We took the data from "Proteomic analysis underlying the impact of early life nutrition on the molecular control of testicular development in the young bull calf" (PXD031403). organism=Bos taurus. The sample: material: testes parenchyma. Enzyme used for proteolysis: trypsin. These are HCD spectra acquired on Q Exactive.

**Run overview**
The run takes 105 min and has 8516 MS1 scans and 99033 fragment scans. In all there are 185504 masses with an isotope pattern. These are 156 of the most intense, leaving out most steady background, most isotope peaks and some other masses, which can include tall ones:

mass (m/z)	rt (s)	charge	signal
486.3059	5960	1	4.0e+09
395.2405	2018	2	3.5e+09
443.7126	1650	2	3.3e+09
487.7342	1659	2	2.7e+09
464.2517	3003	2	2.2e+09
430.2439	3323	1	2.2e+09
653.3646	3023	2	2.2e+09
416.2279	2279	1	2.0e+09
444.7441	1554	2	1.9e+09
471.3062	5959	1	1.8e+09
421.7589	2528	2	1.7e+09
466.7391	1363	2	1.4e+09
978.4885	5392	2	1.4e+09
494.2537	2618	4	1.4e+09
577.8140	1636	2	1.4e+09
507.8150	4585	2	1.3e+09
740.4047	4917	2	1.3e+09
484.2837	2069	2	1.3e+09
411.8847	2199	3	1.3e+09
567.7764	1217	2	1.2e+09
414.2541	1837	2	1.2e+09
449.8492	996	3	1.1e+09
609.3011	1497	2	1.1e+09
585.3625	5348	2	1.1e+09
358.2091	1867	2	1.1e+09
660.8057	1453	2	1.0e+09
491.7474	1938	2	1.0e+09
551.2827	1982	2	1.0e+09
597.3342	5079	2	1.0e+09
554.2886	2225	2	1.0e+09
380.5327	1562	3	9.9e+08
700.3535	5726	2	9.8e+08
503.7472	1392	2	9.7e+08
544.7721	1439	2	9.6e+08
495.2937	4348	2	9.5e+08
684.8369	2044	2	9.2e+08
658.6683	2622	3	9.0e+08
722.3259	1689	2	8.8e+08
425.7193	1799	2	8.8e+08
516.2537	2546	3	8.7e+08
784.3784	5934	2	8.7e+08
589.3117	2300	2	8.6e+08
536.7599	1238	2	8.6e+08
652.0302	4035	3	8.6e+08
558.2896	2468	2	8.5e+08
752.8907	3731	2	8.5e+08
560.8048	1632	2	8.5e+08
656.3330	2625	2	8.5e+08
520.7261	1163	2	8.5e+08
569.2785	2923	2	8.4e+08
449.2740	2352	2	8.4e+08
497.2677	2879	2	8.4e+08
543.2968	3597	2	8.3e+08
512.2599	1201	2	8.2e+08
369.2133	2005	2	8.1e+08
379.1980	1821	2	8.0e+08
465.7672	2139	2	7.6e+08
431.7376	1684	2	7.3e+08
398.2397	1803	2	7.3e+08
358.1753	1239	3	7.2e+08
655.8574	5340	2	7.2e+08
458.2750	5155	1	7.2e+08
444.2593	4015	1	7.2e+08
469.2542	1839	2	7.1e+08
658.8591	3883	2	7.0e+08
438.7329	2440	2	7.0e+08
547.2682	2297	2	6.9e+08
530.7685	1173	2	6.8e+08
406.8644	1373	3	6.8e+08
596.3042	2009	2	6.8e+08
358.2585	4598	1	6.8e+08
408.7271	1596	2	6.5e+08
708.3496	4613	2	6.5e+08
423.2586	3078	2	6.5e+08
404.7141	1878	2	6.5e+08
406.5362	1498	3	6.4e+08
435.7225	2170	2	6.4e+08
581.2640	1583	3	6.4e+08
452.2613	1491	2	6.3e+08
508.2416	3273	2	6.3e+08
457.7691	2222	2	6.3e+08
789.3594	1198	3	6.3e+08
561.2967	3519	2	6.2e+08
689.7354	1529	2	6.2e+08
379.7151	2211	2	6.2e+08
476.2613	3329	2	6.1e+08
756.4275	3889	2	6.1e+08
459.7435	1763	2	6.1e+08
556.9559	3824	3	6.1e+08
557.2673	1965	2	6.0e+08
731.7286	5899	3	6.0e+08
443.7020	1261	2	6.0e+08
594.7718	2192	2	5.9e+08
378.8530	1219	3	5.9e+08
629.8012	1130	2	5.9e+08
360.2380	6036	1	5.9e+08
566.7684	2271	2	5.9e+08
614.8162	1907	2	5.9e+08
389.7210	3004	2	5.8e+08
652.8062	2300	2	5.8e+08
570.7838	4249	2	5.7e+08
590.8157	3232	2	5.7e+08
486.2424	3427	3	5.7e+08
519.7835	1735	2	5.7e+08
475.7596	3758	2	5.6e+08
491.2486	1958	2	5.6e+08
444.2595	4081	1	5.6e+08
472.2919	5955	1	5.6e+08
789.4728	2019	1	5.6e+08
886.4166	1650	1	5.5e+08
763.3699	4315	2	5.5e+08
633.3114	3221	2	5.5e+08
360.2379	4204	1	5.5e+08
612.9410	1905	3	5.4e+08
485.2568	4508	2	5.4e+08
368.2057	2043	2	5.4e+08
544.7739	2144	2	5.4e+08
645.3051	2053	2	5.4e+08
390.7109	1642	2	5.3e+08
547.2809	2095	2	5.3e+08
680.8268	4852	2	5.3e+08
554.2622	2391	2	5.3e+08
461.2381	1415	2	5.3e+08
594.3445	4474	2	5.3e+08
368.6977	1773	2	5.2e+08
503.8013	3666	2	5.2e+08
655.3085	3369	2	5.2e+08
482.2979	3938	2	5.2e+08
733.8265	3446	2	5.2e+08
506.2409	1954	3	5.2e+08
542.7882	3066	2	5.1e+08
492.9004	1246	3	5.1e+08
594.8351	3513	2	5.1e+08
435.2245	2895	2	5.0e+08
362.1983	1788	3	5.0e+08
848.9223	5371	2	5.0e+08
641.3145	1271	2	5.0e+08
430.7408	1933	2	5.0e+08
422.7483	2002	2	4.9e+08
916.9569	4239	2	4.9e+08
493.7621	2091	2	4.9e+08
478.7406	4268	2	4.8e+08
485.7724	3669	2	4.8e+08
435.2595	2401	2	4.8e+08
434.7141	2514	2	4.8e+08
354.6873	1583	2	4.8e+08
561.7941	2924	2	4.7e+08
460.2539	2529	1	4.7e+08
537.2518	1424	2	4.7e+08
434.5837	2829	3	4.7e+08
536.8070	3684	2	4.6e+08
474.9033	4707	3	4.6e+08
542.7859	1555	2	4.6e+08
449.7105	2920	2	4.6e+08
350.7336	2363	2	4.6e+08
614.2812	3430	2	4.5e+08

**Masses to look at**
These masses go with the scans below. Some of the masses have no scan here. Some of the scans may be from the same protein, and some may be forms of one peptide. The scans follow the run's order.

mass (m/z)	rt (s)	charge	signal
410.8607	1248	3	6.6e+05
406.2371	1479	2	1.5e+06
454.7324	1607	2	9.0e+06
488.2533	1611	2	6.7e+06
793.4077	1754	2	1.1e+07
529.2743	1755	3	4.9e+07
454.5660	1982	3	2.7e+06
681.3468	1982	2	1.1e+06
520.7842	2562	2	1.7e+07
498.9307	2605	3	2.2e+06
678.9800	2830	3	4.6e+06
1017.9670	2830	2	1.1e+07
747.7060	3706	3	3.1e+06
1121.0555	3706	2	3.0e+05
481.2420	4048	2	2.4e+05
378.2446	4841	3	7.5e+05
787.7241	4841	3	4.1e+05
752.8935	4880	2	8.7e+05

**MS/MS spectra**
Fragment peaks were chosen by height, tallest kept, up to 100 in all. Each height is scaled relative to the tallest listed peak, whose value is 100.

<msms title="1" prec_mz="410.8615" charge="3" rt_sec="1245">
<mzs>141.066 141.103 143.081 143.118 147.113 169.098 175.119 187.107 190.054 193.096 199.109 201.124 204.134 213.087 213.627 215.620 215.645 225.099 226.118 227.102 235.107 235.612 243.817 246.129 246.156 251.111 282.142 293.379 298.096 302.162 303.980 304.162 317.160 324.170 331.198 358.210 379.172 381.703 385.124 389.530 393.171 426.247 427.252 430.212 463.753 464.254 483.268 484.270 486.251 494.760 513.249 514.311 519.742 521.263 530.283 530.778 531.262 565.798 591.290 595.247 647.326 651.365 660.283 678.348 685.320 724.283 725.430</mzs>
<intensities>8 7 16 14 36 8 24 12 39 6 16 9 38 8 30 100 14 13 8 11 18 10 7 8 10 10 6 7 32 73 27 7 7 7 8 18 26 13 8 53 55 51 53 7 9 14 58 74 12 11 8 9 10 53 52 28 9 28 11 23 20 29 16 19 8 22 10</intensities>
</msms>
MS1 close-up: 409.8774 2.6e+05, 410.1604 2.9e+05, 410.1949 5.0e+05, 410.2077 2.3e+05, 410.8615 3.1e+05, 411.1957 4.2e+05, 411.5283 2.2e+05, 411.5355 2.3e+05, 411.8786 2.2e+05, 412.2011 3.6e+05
Proposed peptide: (+42.01)-M(+15.99)DFQHRPGGK
Assignment confidence: 99%
Other contenders: none close
Source protein: Splicing factor 3A subunit 2 (SF3A2, A5PJN8)
Marked peaks:
147.113 → y1
187.107 → y2-17
190.054 → b1
204.134 → y2
358.210 → y4
381.703 → y7-17^2
389.530 → prec-64^3
463.753 → y8^2
514.311 → y5
521.263 → y9^2
651.365 → y6

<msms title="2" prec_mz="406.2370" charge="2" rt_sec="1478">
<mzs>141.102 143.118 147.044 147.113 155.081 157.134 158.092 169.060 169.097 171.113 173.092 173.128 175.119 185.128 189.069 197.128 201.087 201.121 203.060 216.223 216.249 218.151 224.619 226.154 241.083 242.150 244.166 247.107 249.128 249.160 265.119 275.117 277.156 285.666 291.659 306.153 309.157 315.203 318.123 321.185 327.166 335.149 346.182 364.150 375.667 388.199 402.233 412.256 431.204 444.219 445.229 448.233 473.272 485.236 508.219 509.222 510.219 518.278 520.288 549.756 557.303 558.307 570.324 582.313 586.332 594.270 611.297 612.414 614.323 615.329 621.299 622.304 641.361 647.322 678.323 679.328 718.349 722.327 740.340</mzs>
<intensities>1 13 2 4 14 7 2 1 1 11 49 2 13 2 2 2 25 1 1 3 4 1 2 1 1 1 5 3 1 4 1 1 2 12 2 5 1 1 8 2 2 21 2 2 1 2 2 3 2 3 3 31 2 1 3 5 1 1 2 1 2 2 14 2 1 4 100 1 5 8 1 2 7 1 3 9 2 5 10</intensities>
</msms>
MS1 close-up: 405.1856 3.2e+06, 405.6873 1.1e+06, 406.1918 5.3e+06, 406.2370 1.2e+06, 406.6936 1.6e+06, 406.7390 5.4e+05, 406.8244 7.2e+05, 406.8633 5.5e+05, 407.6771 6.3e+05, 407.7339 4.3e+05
Proposed peptide: GLAPASAPK
Assignment confidence: 99%
Other contenders: none close
Source protein: Tyrosine-protein kinase receptor TYRO3 (TYRO3, A0A3Q1LRR9)
Marked peaks:
143.118 → a2
147.113 → y1
171.113 → b2
226.154 → y2-18
242.150 → b3
244.166 → y2
285.666 → y6^2
315.203 → y3
321.185 → y7^2
402.233 → y4
473.272 → y5
570.324 → y6
641.361 → y7

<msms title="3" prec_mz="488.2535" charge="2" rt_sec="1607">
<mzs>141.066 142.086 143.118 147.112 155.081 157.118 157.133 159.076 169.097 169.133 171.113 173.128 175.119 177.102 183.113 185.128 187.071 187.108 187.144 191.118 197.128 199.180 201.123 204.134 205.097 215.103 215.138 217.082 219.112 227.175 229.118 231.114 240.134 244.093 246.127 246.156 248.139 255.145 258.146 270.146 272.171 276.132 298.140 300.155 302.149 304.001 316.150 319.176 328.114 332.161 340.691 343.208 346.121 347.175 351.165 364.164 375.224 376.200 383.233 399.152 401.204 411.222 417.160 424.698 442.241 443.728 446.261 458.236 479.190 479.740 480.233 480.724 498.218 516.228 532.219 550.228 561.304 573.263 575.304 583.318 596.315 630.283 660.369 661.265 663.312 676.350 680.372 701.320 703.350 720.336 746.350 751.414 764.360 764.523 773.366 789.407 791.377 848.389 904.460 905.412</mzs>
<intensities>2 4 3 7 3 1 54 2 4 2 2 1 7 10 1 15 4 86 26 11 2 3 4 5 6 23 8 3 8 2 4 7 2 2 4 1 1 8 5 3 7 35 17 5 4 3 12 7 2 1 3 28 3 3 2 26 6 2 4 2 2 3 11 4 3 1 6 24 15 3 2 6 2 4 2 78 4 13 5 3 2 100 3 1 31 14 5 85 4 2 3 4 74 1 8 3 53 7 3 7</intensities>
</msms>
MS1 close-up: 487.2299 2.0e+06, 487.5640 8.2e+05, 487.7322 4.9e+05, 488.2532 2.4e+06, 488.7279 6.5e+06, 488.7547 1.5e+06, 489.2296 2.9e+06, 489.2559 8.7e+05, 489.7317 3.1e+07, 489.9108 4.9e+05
Proposed peptide: ALDTEAVEK
Assignment confidence: 95%
Other contenders: none close
Source protein: Negative elongation factor complex member A (NELFA, A6QQS5)
Marked peaks:
147.112 → y1
157.133 → a2
185.128 → b2
258.146 → y2-18
300.155 → b3
375.224 → y3
401.204 → b4
443.728 → y8-18^2
446.261 → y4
479.740 → prec-17^2
575.304 → y5
676.350 → y6
773.366 → y7-18
791.377 → y7
904.460 → y8

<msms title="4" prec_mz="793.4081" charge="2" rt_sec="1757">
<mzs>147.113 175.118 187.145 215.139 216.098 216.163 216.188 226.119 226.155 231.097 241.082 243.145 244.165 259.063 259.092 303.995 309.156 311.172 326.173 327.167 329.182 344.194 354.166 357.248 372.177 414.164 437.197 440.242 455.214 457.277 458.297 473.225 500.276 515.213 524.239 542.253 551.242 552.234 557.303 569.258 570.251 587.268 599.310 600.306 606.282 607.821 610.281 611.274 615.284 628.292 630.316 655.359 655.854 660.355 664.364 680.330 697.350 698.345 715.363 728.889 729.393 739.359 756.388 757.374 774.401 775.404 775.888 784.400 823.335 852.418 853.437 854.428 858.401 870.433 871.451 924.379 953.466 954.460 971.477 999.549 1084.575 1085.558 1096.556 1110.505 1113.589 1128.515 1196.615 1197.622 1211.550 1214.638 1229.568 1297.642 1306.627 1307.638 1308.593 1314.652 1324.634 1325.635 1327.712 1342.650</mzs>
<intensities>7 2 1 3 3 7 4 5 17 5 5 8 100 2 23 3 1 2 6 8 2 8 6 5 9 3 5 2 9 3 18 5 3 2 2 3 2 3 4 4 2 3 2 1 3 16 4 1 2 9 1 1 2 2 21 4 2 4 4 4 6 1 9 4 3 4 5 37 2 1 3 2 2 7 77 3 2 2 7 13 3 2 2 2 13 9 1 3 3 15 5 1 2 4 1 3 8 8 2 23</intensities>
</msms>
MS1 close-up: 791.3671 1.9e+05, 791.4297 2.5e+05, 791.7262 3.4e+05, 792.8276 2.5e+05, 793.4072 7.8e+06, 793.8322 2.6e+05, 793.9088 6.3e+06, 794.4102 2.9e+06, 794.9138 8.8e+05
Proposed peptide: EEITNKPNSDTLPK
Assignment confidence: 99%
Other contenders: none close
Source protein: Family with sequence similarity 114 member A1 (FAM114A1, A0A3Q1NHI6)
Marked peaks:
147.113 → y1
187.145 → int(IT-28)
215.139 → int(IT)
216.098 → int(TN)
226.155 → y2-18
231.097 → a2
241.082 → b2-18
243.145 → int(NK)
244.165 → y2
259.092 → b2
311.172 → int(ITN-18)
329.182 → int(ITN)
344.194 → int(TNK)
354.166 → b3-18
357.248 → y3
372.177 → b3
414.164 → int(PNSD)
455.214 → b4-18
457.277 → int(ITNK)
458.297 → y4
473.225 → b4
500.276 → y9^2
515.213 → int(PNSDT)
557.303 → y10^2
569.258 → b5-18
587.268 → b5
599.310 → y11-17^2
606.282 → b11-18^2
607.821 → y11^2
615.284 → b11^2
628.292 → int(PNSDTL)
655.359 → y12-18^2
655.854 → y12-17^2
660.355 → y6
664.364 → y12^2
697.350 → b6-18
715.363 → b6
728.889 → y13^2
729.393 → y13^2 isotope
756.388 → y7-18
757.374 → y7-17
774.401 → y7
784.400 → prec-18^2
853.437 → y8-18
854.428 → y8-17
871.451 → y8
999.549 → y9
1096.556 → y10-17
1110.505 → b10-18
1113.589 → y10
1128.515 → b10
1211.550 → b11-18
1214.638 → y11
1229.568 → b11
1314.652 → a12
1324.634 → b12-18
1325.635 → b12-18 isotope
1327.712 → y12
1342.650 → b12

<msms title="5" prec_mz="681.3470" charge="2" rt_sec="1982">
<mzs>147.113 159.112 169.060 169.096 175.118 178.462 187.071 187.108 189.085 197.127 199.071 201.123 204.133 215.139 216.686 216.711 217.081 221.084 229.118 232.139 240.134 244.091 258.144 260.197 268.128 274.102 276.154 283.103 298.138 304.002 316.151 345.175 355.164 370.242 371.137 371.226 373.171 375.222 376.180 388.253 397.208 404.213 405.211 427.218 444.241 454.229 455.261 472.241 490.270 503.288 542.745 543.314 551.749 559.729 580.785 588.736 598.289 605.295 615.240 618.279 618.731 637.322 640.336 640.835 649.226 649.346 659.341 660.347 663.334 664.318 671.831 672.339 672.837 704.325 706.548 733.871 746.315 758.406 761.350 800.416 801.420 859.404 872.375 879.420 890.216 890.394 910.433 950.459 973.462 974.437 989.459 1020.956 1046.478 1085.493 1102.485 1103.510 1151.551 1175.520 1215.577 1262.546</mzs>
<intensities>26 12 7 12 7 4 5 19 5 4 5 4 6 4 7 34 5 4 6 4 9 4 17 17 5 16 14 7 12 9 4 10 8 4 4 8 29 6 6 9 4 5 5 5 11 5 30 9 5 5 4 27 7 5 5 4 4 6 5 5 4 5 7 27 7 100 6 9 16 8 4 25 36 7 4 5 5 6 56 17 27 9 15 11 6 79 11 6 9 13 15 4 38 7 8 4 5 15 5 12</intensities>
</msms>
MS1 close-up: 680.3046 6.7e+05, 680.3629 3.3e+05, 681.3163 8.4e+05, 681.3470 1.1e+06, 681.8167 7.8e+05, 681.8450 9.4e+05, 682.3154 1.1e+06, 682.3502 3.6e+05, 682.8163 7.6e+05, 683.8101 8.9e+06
Proposed peptide: QRM(+15.99)ENALDQLK
Assignment confidence: 95%
Other contenders: none close
Source protein: Transaldolase (TALDO1, Q2TBL6)
Marked peaks:
147.113 → y1
260.197 → y2
370.242 → y3-18
371.226 → y3-17
388.253 → y3
404.213 → a3
503.288 → y4
542.745 → b9-18^2
551.749 → b9^2
649.346 → prec-64^2
672.339 → prec-18^2
672.837 → prec-17^2
746.315 → b6
859.404 → b7
910.433 → b8-64
974.437 → b8
1102.485 → b9
1215.577 → b10

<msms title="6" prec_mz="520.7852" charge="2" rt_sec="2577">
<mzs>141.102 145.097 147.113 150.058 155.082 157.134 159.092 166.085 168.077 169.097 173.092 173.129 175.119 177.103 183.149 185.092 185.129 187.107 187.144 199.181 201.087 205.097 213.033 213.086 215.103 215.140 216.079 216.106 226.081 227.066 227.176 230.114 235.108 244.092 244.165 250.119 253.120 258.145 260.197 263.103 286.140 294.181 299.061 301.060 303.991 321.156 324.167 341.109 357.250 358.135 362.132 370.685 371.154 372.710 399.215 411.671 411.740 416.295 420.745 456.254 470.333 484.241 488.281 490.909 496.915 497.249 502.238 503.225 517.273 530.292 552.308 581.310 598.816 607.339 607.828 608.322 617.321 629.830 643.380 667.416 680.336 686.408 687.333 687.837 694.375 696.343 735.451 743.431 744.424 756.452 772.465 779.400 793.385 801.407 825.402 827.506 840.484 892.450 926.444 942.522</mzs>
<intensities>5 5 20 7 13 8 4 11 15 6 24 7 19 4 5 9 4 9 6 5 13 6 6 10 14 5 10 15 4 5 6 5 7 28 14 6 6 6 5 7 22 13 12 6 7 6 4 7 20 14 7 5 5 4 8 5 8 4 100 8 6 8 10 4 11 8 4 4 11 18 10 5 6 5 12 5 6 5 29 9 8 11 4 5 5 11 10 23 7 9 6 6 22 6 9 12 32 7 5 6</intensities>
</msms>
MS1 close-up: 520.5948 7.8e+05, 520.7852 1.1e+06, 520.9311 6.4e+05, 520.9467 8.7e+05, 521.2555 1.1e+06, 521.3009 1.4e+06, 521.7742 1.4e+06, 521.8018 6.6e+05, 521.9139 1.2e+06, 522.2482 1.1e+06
Proposed peptide: AEPGSEIPLK
Assignment confidence: 99%
Other contenders: none close
Source protein: Family with sequence similarity 114 member A1 (FAM114A1, A0A3Q1NHI6)
Marked peaks:
147.113 → y1
173.092 → a2
201.087 → b2
260.197 → y2
357.250 → y3
371.154 → int(EPGS)
411.740 → y8-18^2
420.745 → y8^2
470.333 → y4
484.241 → int(PGSEI)
686.408 → y6
743.431 → y7
840.484 → y8

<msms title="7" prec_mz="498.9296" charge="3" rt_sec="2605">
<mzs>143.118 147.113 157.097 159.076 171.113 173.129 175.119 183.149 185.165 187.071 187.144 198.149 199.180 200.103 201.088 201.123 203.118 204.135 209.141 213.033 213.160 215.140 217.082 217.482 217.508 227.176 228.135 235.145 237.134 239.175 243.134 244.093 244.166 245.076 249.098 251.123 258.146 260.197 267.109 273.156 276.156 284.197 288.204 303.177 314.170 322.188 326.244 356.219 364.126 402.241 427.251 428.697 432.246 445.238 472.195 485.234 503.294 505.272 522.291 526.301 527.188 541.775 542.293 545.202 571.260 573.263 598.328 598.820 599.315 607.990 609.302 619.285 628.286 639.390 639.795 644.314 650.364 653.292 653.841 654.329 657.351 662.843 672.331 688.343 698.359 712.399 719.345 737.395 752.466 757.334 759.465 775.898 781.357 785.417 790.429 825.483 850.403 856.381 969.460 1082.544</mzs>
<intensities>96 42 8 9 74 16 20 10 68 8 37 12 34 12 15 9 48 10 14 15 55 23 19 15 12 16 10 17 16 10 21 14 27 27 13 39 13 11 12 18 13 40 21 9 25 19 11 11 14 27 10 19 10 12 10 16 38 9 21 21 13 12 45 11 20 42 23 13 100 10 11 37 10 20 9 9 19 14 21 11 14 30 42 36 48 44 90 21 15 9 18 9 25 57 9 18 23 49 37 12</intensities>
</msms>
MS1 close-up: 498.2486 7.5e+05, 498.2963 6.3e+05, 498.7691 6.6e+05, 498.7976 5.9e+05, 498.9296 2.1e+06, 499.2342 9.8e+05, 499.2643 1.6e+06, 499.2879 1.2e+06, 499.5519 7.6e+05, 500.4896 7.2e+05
Proposed peptide: VAELILHGQEEEK
Assignment confidence: 99%
Other contenders: none close
Source protein: Family with sequence similarity 114 member A1 (FAM114A1, A0A3Q1NHI6)
Marked peaks:
143.118 → a2
147.113 → y1
171.113 → b2
258.146 → y2-18
276.156 → y2
314.170 → int(AEL)
356.219 → int(ELI)
428.697 → y7^2
485.234 → y8^2
541.775 → y9^2
598.328 → y10^2
653.841 → y11-18^2
654.329 → y11-17^2
662.843 → y11^2
698.359 → y12^2
856.381 → y7
969.460 → y8
1082.544 → y9

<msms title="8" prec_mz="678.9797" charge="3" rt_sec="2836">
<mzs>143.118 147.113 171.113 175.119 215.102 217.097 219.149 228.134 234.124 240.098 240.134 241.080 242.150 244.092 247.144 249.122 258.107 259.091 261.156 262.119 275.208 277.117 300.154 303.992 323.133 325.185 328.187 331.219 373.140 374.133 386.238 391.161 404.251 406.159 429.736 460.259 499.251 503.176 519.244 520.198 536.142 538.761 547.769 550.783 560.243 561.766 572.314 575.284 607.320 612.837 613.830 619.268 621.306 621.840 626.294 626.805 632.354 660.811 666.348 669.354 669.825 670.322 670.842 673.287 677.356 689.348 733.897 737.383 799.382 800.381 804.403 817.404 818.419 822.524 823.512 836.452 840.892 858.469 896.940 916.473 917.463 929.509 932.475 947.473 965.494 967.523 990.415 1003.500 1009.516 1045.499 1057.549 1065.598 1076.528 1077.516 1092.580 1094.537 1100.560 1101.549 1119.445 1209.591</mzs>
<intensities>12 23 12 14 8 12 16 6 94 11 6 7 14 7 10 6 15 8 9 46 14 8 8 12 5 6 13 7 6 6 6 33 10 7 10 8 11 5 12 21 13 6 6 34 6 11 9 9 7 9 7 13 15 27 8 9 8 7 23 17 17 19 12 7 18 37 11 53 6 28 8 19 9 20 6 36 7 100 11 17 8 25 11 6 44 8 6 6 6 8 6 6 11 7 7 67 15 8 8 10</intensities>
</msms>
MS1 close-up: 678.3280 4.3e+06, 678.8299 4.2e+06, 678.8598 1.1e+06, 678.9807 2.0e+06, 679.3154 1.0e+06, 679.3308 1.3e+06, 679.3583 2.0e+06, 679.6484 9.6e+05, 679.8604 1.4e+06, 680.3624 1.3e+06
Proposed peptide: VFENEENQEVQGIEENK
Assignment confidence: 90%
Other contenders: none close
Source protein: Family with sequence similarity 114 member A1 (FAM114A1, A0A3Q1NHI6)
Marked peaks:
147.113 → y1
219.149 → a2
247.144 → b2
261.156 → y2
519.244 → y4
619.268 → b5
689.348 → y6
800.381 → y7-17
817.404 → y7
916.473 → y8
990.415 → b8
1119.445 → b9
Further peaks fit a co-eluting peptide: NFEEVAFDEKK, charge 2, m/z 678.33; its peaks: b2 262.119, y2 275.208, b3 391.161, y3 404.251, y5 666.348, y6 737.383, y7 836.452, y8 965.494, y9 1094.537

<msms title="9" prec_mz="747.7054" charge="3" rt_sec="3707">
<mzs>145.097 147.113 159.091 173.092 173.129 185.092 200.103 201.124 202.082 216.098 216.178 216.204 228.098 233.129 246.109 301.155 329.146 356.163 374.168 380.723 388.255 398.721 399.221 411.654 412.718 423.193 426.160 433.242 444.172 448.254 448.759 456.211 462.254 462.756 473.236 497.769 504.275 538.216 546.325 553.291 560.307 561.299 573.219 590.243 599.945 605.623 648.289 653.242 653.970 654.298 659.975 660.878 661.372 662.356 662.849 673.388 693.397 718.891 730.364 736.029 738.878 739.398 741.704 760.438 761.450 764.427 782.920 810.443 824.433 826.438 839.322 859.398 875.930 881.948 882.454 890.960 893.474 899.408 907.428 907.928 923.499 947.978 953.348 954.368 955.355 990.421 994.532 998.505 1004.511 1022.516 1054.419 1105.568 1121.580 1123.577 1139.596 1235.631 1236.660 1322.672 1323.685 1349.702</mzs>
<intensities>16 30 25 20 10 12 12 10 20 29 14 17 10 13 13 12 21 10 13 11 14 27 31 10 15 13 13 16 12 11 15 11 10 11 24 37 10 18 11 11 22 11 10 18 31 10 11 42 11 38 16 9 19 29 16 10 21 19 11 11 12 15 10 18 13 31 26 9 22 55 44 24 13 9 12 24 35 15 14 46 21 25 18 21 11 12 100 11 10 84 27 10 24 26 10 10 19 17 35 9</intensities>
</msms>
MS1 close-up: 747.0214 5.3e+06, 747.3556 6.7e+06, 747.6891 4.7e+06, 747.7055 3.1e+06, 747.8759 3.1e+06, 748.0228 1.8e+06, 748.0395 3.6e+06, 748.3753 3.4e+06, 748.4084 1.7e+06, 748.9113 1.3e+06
Proposed peptide: SGTTNESGALSLEPSHIGDLQK
Assignment confidence: 99%
Other contenders: none close
Source protein: Nuclear FMR1 interacting protein 2 (NUFIP2, A0AAA9TDA2)
Marked peaks:
147.113 → y1
216.098 → int(SGA)
228.098 → b3-18
246.109 → b3
329.146 → b4-18
374.168 → int(GTTN)
388.255 → y3
399.221 → int(IGDL)
444.172 → b5-17
497.769 → y9^2
553.291 → y10-18^2
560.307 → y5
573.219 → b6-17
590.243 → b6
662.356 → y12^2
673.388 → y6
718.891 → y13^2
741.704 → prec-18^3
782.920 → y15^2
810.443 → y7
826.438 → y16^2
881.948 → y17-18^2
882.454 → y17-18^2 isotope
890.960 → y17^2
947.978 → y18^2
994.532 → y9
998.505 → y19^2
1105.568 → y10-18
1123.577 → y10
1236.660 → y11
1323.685 → y12

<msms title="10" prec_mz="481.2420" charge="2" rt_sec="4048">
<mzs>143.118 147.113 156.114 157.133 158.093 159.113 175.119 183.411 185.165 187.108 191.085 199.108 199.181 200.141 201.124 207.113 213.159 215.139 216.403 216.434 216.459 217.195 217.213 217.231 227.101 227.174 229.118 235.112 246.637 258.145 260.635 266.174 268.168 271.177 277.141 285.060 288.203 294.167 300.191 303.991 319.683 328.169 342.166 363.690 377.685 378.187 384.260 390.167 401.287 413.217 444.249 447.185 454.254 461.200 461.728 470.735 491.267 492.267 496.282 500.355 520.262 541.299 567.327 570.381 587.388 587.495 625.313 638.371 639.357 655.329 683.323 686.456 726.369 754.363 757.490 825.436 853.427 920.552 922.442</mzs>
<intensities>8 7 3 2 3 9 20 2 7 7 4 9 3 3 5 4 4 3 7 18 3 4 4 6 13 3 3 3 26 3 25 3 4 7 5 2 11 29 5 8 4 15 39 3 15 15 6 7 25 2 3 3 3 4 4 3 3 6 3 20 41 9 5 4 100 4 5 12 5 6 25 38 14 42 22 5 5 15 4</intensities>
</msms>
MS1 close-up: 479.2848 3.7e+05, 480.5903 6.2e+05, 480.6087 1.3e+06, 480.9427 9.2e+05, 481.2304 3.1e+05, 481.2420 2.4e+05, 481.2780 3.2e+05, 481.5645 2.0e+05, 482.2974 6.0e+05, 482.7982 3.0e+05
Proposed peptide: SLKDPNC(+57.02)K
Assignment confidence: 25%
Other contenders: none close
Source protein: Zinc finger protein 521 (ZNF521, A7Z030), if the peptide is right
Marked peaks:
147.113 → y1
201.124 → b2
328.169 → b6^2
444.249 → b4
541.299 → b5
655.329 → b6
Further peaks fit a co-eluting peptide: RHPEYAVSVLLR, charge 3, m/z 480.61; its peaks: y1 175.119, y2 288.203, b2 294.167, y3 401.287, y4 500.355, b4 520.262, y5 587.388, b5 683.323, y6 686.456, b6 754.363, y7 757.490, b7 853.427, y8 920.552

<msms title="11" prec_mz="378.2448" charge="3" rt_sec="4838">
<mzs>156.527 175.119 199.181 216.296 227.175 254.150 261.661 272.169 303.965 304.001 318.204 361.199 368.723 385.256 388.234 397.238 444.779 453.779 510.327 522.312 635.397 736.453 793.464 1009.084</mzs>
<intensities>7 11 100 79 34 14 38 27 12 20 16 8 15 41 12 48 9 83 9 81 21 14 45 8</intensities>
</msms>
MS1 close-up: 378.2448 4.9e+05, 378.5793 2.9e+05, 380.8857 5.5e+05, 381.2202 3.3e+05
Proposed peptide: LLLGTLHLPR
Assignment confidence: 99%
Other contenders: none close
Source protein: Negative elongation factor complex member A (NELFA, A6QQS5)
Marked peaks:
175.119 → y1
199.181 → a2
227.175 → b2
261.661 → y4^2
272.169 → y2
318.204 → y5^2
368.723 → y6^2
385.256 → y3
388.234 → y7-18^2
397.238 → y7^2
444.779 → y8-18^2
453.779 → y8^2
510.327 → y9^2
522.312 → y4
635.397 → y5
736.453 → y6
793.464 → y7

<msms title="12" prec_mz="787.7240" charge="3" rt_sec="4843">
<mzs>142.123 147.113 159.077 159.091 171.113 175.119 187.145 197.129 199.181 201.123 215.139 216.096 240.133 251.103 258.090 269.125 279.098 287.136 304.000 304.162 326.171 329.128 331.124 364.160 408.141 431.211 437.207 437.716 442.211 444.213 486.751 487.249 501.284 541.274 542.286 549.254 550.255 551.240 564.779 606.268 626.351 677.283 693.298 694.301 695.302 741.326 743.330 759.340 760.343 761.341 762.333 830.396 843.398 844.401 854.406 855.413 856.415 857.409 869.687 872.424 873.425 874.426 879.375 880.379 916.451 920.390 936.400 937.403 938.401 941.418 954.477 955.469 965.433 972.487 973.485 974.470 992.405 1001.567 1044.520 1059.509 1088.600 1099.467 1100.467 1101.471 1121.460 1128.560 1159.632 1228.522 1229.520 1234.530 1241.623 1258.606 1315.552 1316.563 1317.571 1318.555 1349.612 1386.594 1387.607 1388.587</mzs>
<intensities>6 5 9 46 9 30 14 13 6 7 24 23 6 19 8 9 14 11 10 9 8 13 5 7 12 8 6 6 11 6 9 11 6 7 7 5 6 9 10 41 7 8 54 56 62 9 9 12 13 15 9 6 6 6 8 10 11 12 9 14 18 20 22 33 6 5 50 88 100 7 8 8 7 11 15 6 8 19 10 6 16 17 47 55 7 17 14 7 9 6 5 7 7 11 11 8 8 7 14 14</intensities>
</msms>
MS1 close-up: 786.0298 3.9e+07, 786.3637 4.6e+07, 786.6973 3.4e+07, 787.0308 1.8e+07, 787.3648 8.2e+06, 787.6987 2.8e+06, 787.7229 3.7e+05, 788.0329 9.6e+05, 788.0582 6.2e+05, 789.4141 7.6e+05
Proposed peptide: DYEVENQNPLASPTNTLLGSAK
Assignment confidence: 90%
Other contenders: none close
Source protein: Nuclear FMR1 interacting protein 2 (NUFIP2, A0AAA9TDA2)
Marked peaks:
147.113 → y1
201.123 → y2-17
251.103 → a2
279.098 → b2
408.141 → b3
501.284 → y10^2
992.405 → b8
1001.567 → y10
1088.600 → y11
1159.632 → y12

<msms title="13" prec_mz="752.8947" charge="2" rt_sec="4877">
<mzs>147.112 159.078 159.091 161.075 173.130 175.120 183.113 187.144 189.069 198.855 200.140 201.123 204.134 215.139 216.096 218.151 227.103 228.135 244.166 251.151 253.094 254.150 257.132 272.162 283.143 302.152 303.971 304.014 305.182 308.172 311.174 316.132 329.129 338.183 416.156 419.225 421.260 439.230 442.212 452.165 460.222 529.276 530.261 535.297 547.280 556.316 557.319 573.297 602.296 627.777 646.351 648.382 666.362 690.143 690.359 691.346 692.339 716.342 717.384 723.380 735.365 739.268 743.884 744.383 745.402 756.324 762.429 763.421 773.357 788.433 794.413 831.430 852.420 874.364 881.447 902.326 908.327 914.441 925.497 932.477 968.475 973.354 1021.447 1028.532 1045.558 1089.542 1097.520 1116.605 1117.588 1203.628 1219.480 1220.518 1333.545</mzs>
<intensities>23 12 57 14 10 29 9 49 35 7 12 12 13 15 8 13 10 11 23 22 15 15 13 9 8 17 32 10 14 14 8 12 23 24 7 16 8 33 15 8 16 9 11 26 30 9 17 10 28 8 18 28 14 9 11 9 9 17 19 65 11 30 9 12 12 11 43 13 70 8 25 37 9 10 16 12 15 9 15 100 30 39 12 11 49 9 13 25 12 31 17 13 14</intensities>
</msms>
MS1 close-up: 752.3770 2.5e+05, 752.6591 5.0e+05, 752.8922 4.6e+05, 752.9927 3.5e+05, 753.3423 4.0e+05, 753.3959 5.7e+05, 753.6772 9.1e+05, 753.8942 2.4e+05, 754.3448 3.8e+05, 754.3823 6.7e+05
Proposed peptide: GMLSAITNAVQNTGK
Assignment confidence: 99%
Other contenders: none close
Source protein: Family with sequence similarity 114 member A1 (FAM114A1, A0A3Q1NHI6)
Marked peaks:
147.112 → y1
161.075 → a2
189.069 → b2
204.134 → y2
254.150 → int(LSA-18)
272.162 → int(LSA)
302.152 → b3
305.182 → y3
419.225 → y4
442.212 → b5-18
460.222 → b5
529.276 → y5-18
530.261 → y5-17
547.280 → y5
646.351 → y6
717.384 → y7
743.884 → prec-18^2
744.383 → prec-17^2
831.430 → y8
932.477 → y9
1028.532 → y10-17
1045.558 → y10
1116.605 → y11
1203.628 → y12

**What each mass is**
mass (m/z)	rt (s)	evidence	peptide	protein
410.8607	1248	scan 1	(+42.01)-M(+15.99)DFQHRPGGK	SF3A2
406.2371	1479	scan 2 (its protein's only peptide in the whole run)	GLAPASAPK	TYRO3 (rests on one peptide)
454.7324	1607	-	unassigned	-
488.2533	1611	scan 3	ALDTEAVEK	NELFA
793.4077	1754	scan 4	EEITNKPNSDTLPK	FAM114A1
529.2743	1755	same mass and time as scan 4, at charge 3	EEITNKPNSDTLPK	FAM114A1
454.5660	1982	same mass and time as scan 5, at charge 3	QRM(+15.99)ENALDQLK	TALDO1
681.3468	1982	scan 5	QRM(+15.99)ENALDQLK	TALDO1
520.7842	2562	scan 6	AEPGSEIPLK	FAM114A1
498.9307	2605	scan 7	VAELILHGQEEEK	FAM114A1
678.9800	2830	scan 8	VFENEENQEVQGIEENK	FAM114A1
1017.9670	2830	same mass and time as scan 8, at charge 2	VFENEENQEVQGIEENK	FAM114A1
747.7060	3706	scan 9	SGTTNESGALSLEPSHIGDLQK	NUFIP2
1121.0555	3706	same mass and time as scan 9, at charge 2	SGTTNESGALSLEPSHIGDLQK	NUFIP2
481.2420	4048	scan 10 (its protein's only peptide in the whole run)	SLKDPNC(+57.02)K (only a guess)	ZNF521, if the peptide is right (rests on one peptide)
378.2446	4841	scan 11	LLLGTLHLPR	NELFA
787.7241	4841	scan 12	DYEVENQNPLASPTNTLLGSAK	NUFIP2
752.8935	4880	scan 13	GMLSAITNAVQNTGK	FAM114A1

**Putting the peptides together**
- Scans 3 and 11: 2 peptides of Negative elongation factor complex member A (NELFA, A6QQS5). These scans cover residues 56-65 and 277-285 of its 533 residues.
- Scans 4, 6, 7, 8 and 13: 5 peptides of Family with sequence similarity 114 member A1 (FAM114A1, A0A3Q1NHI6). These scans cover residues 73-86, 160-169, 265-279, 404-420 and 523-535 of its 621 residues.
- Scans 9 and 12: 2 peptides of Nuclear FMR1 interacting protein 2 (NUFIP2, A0AAA9TDA2). These scans cover residues 584-605 and 620-641 of its 697 residues.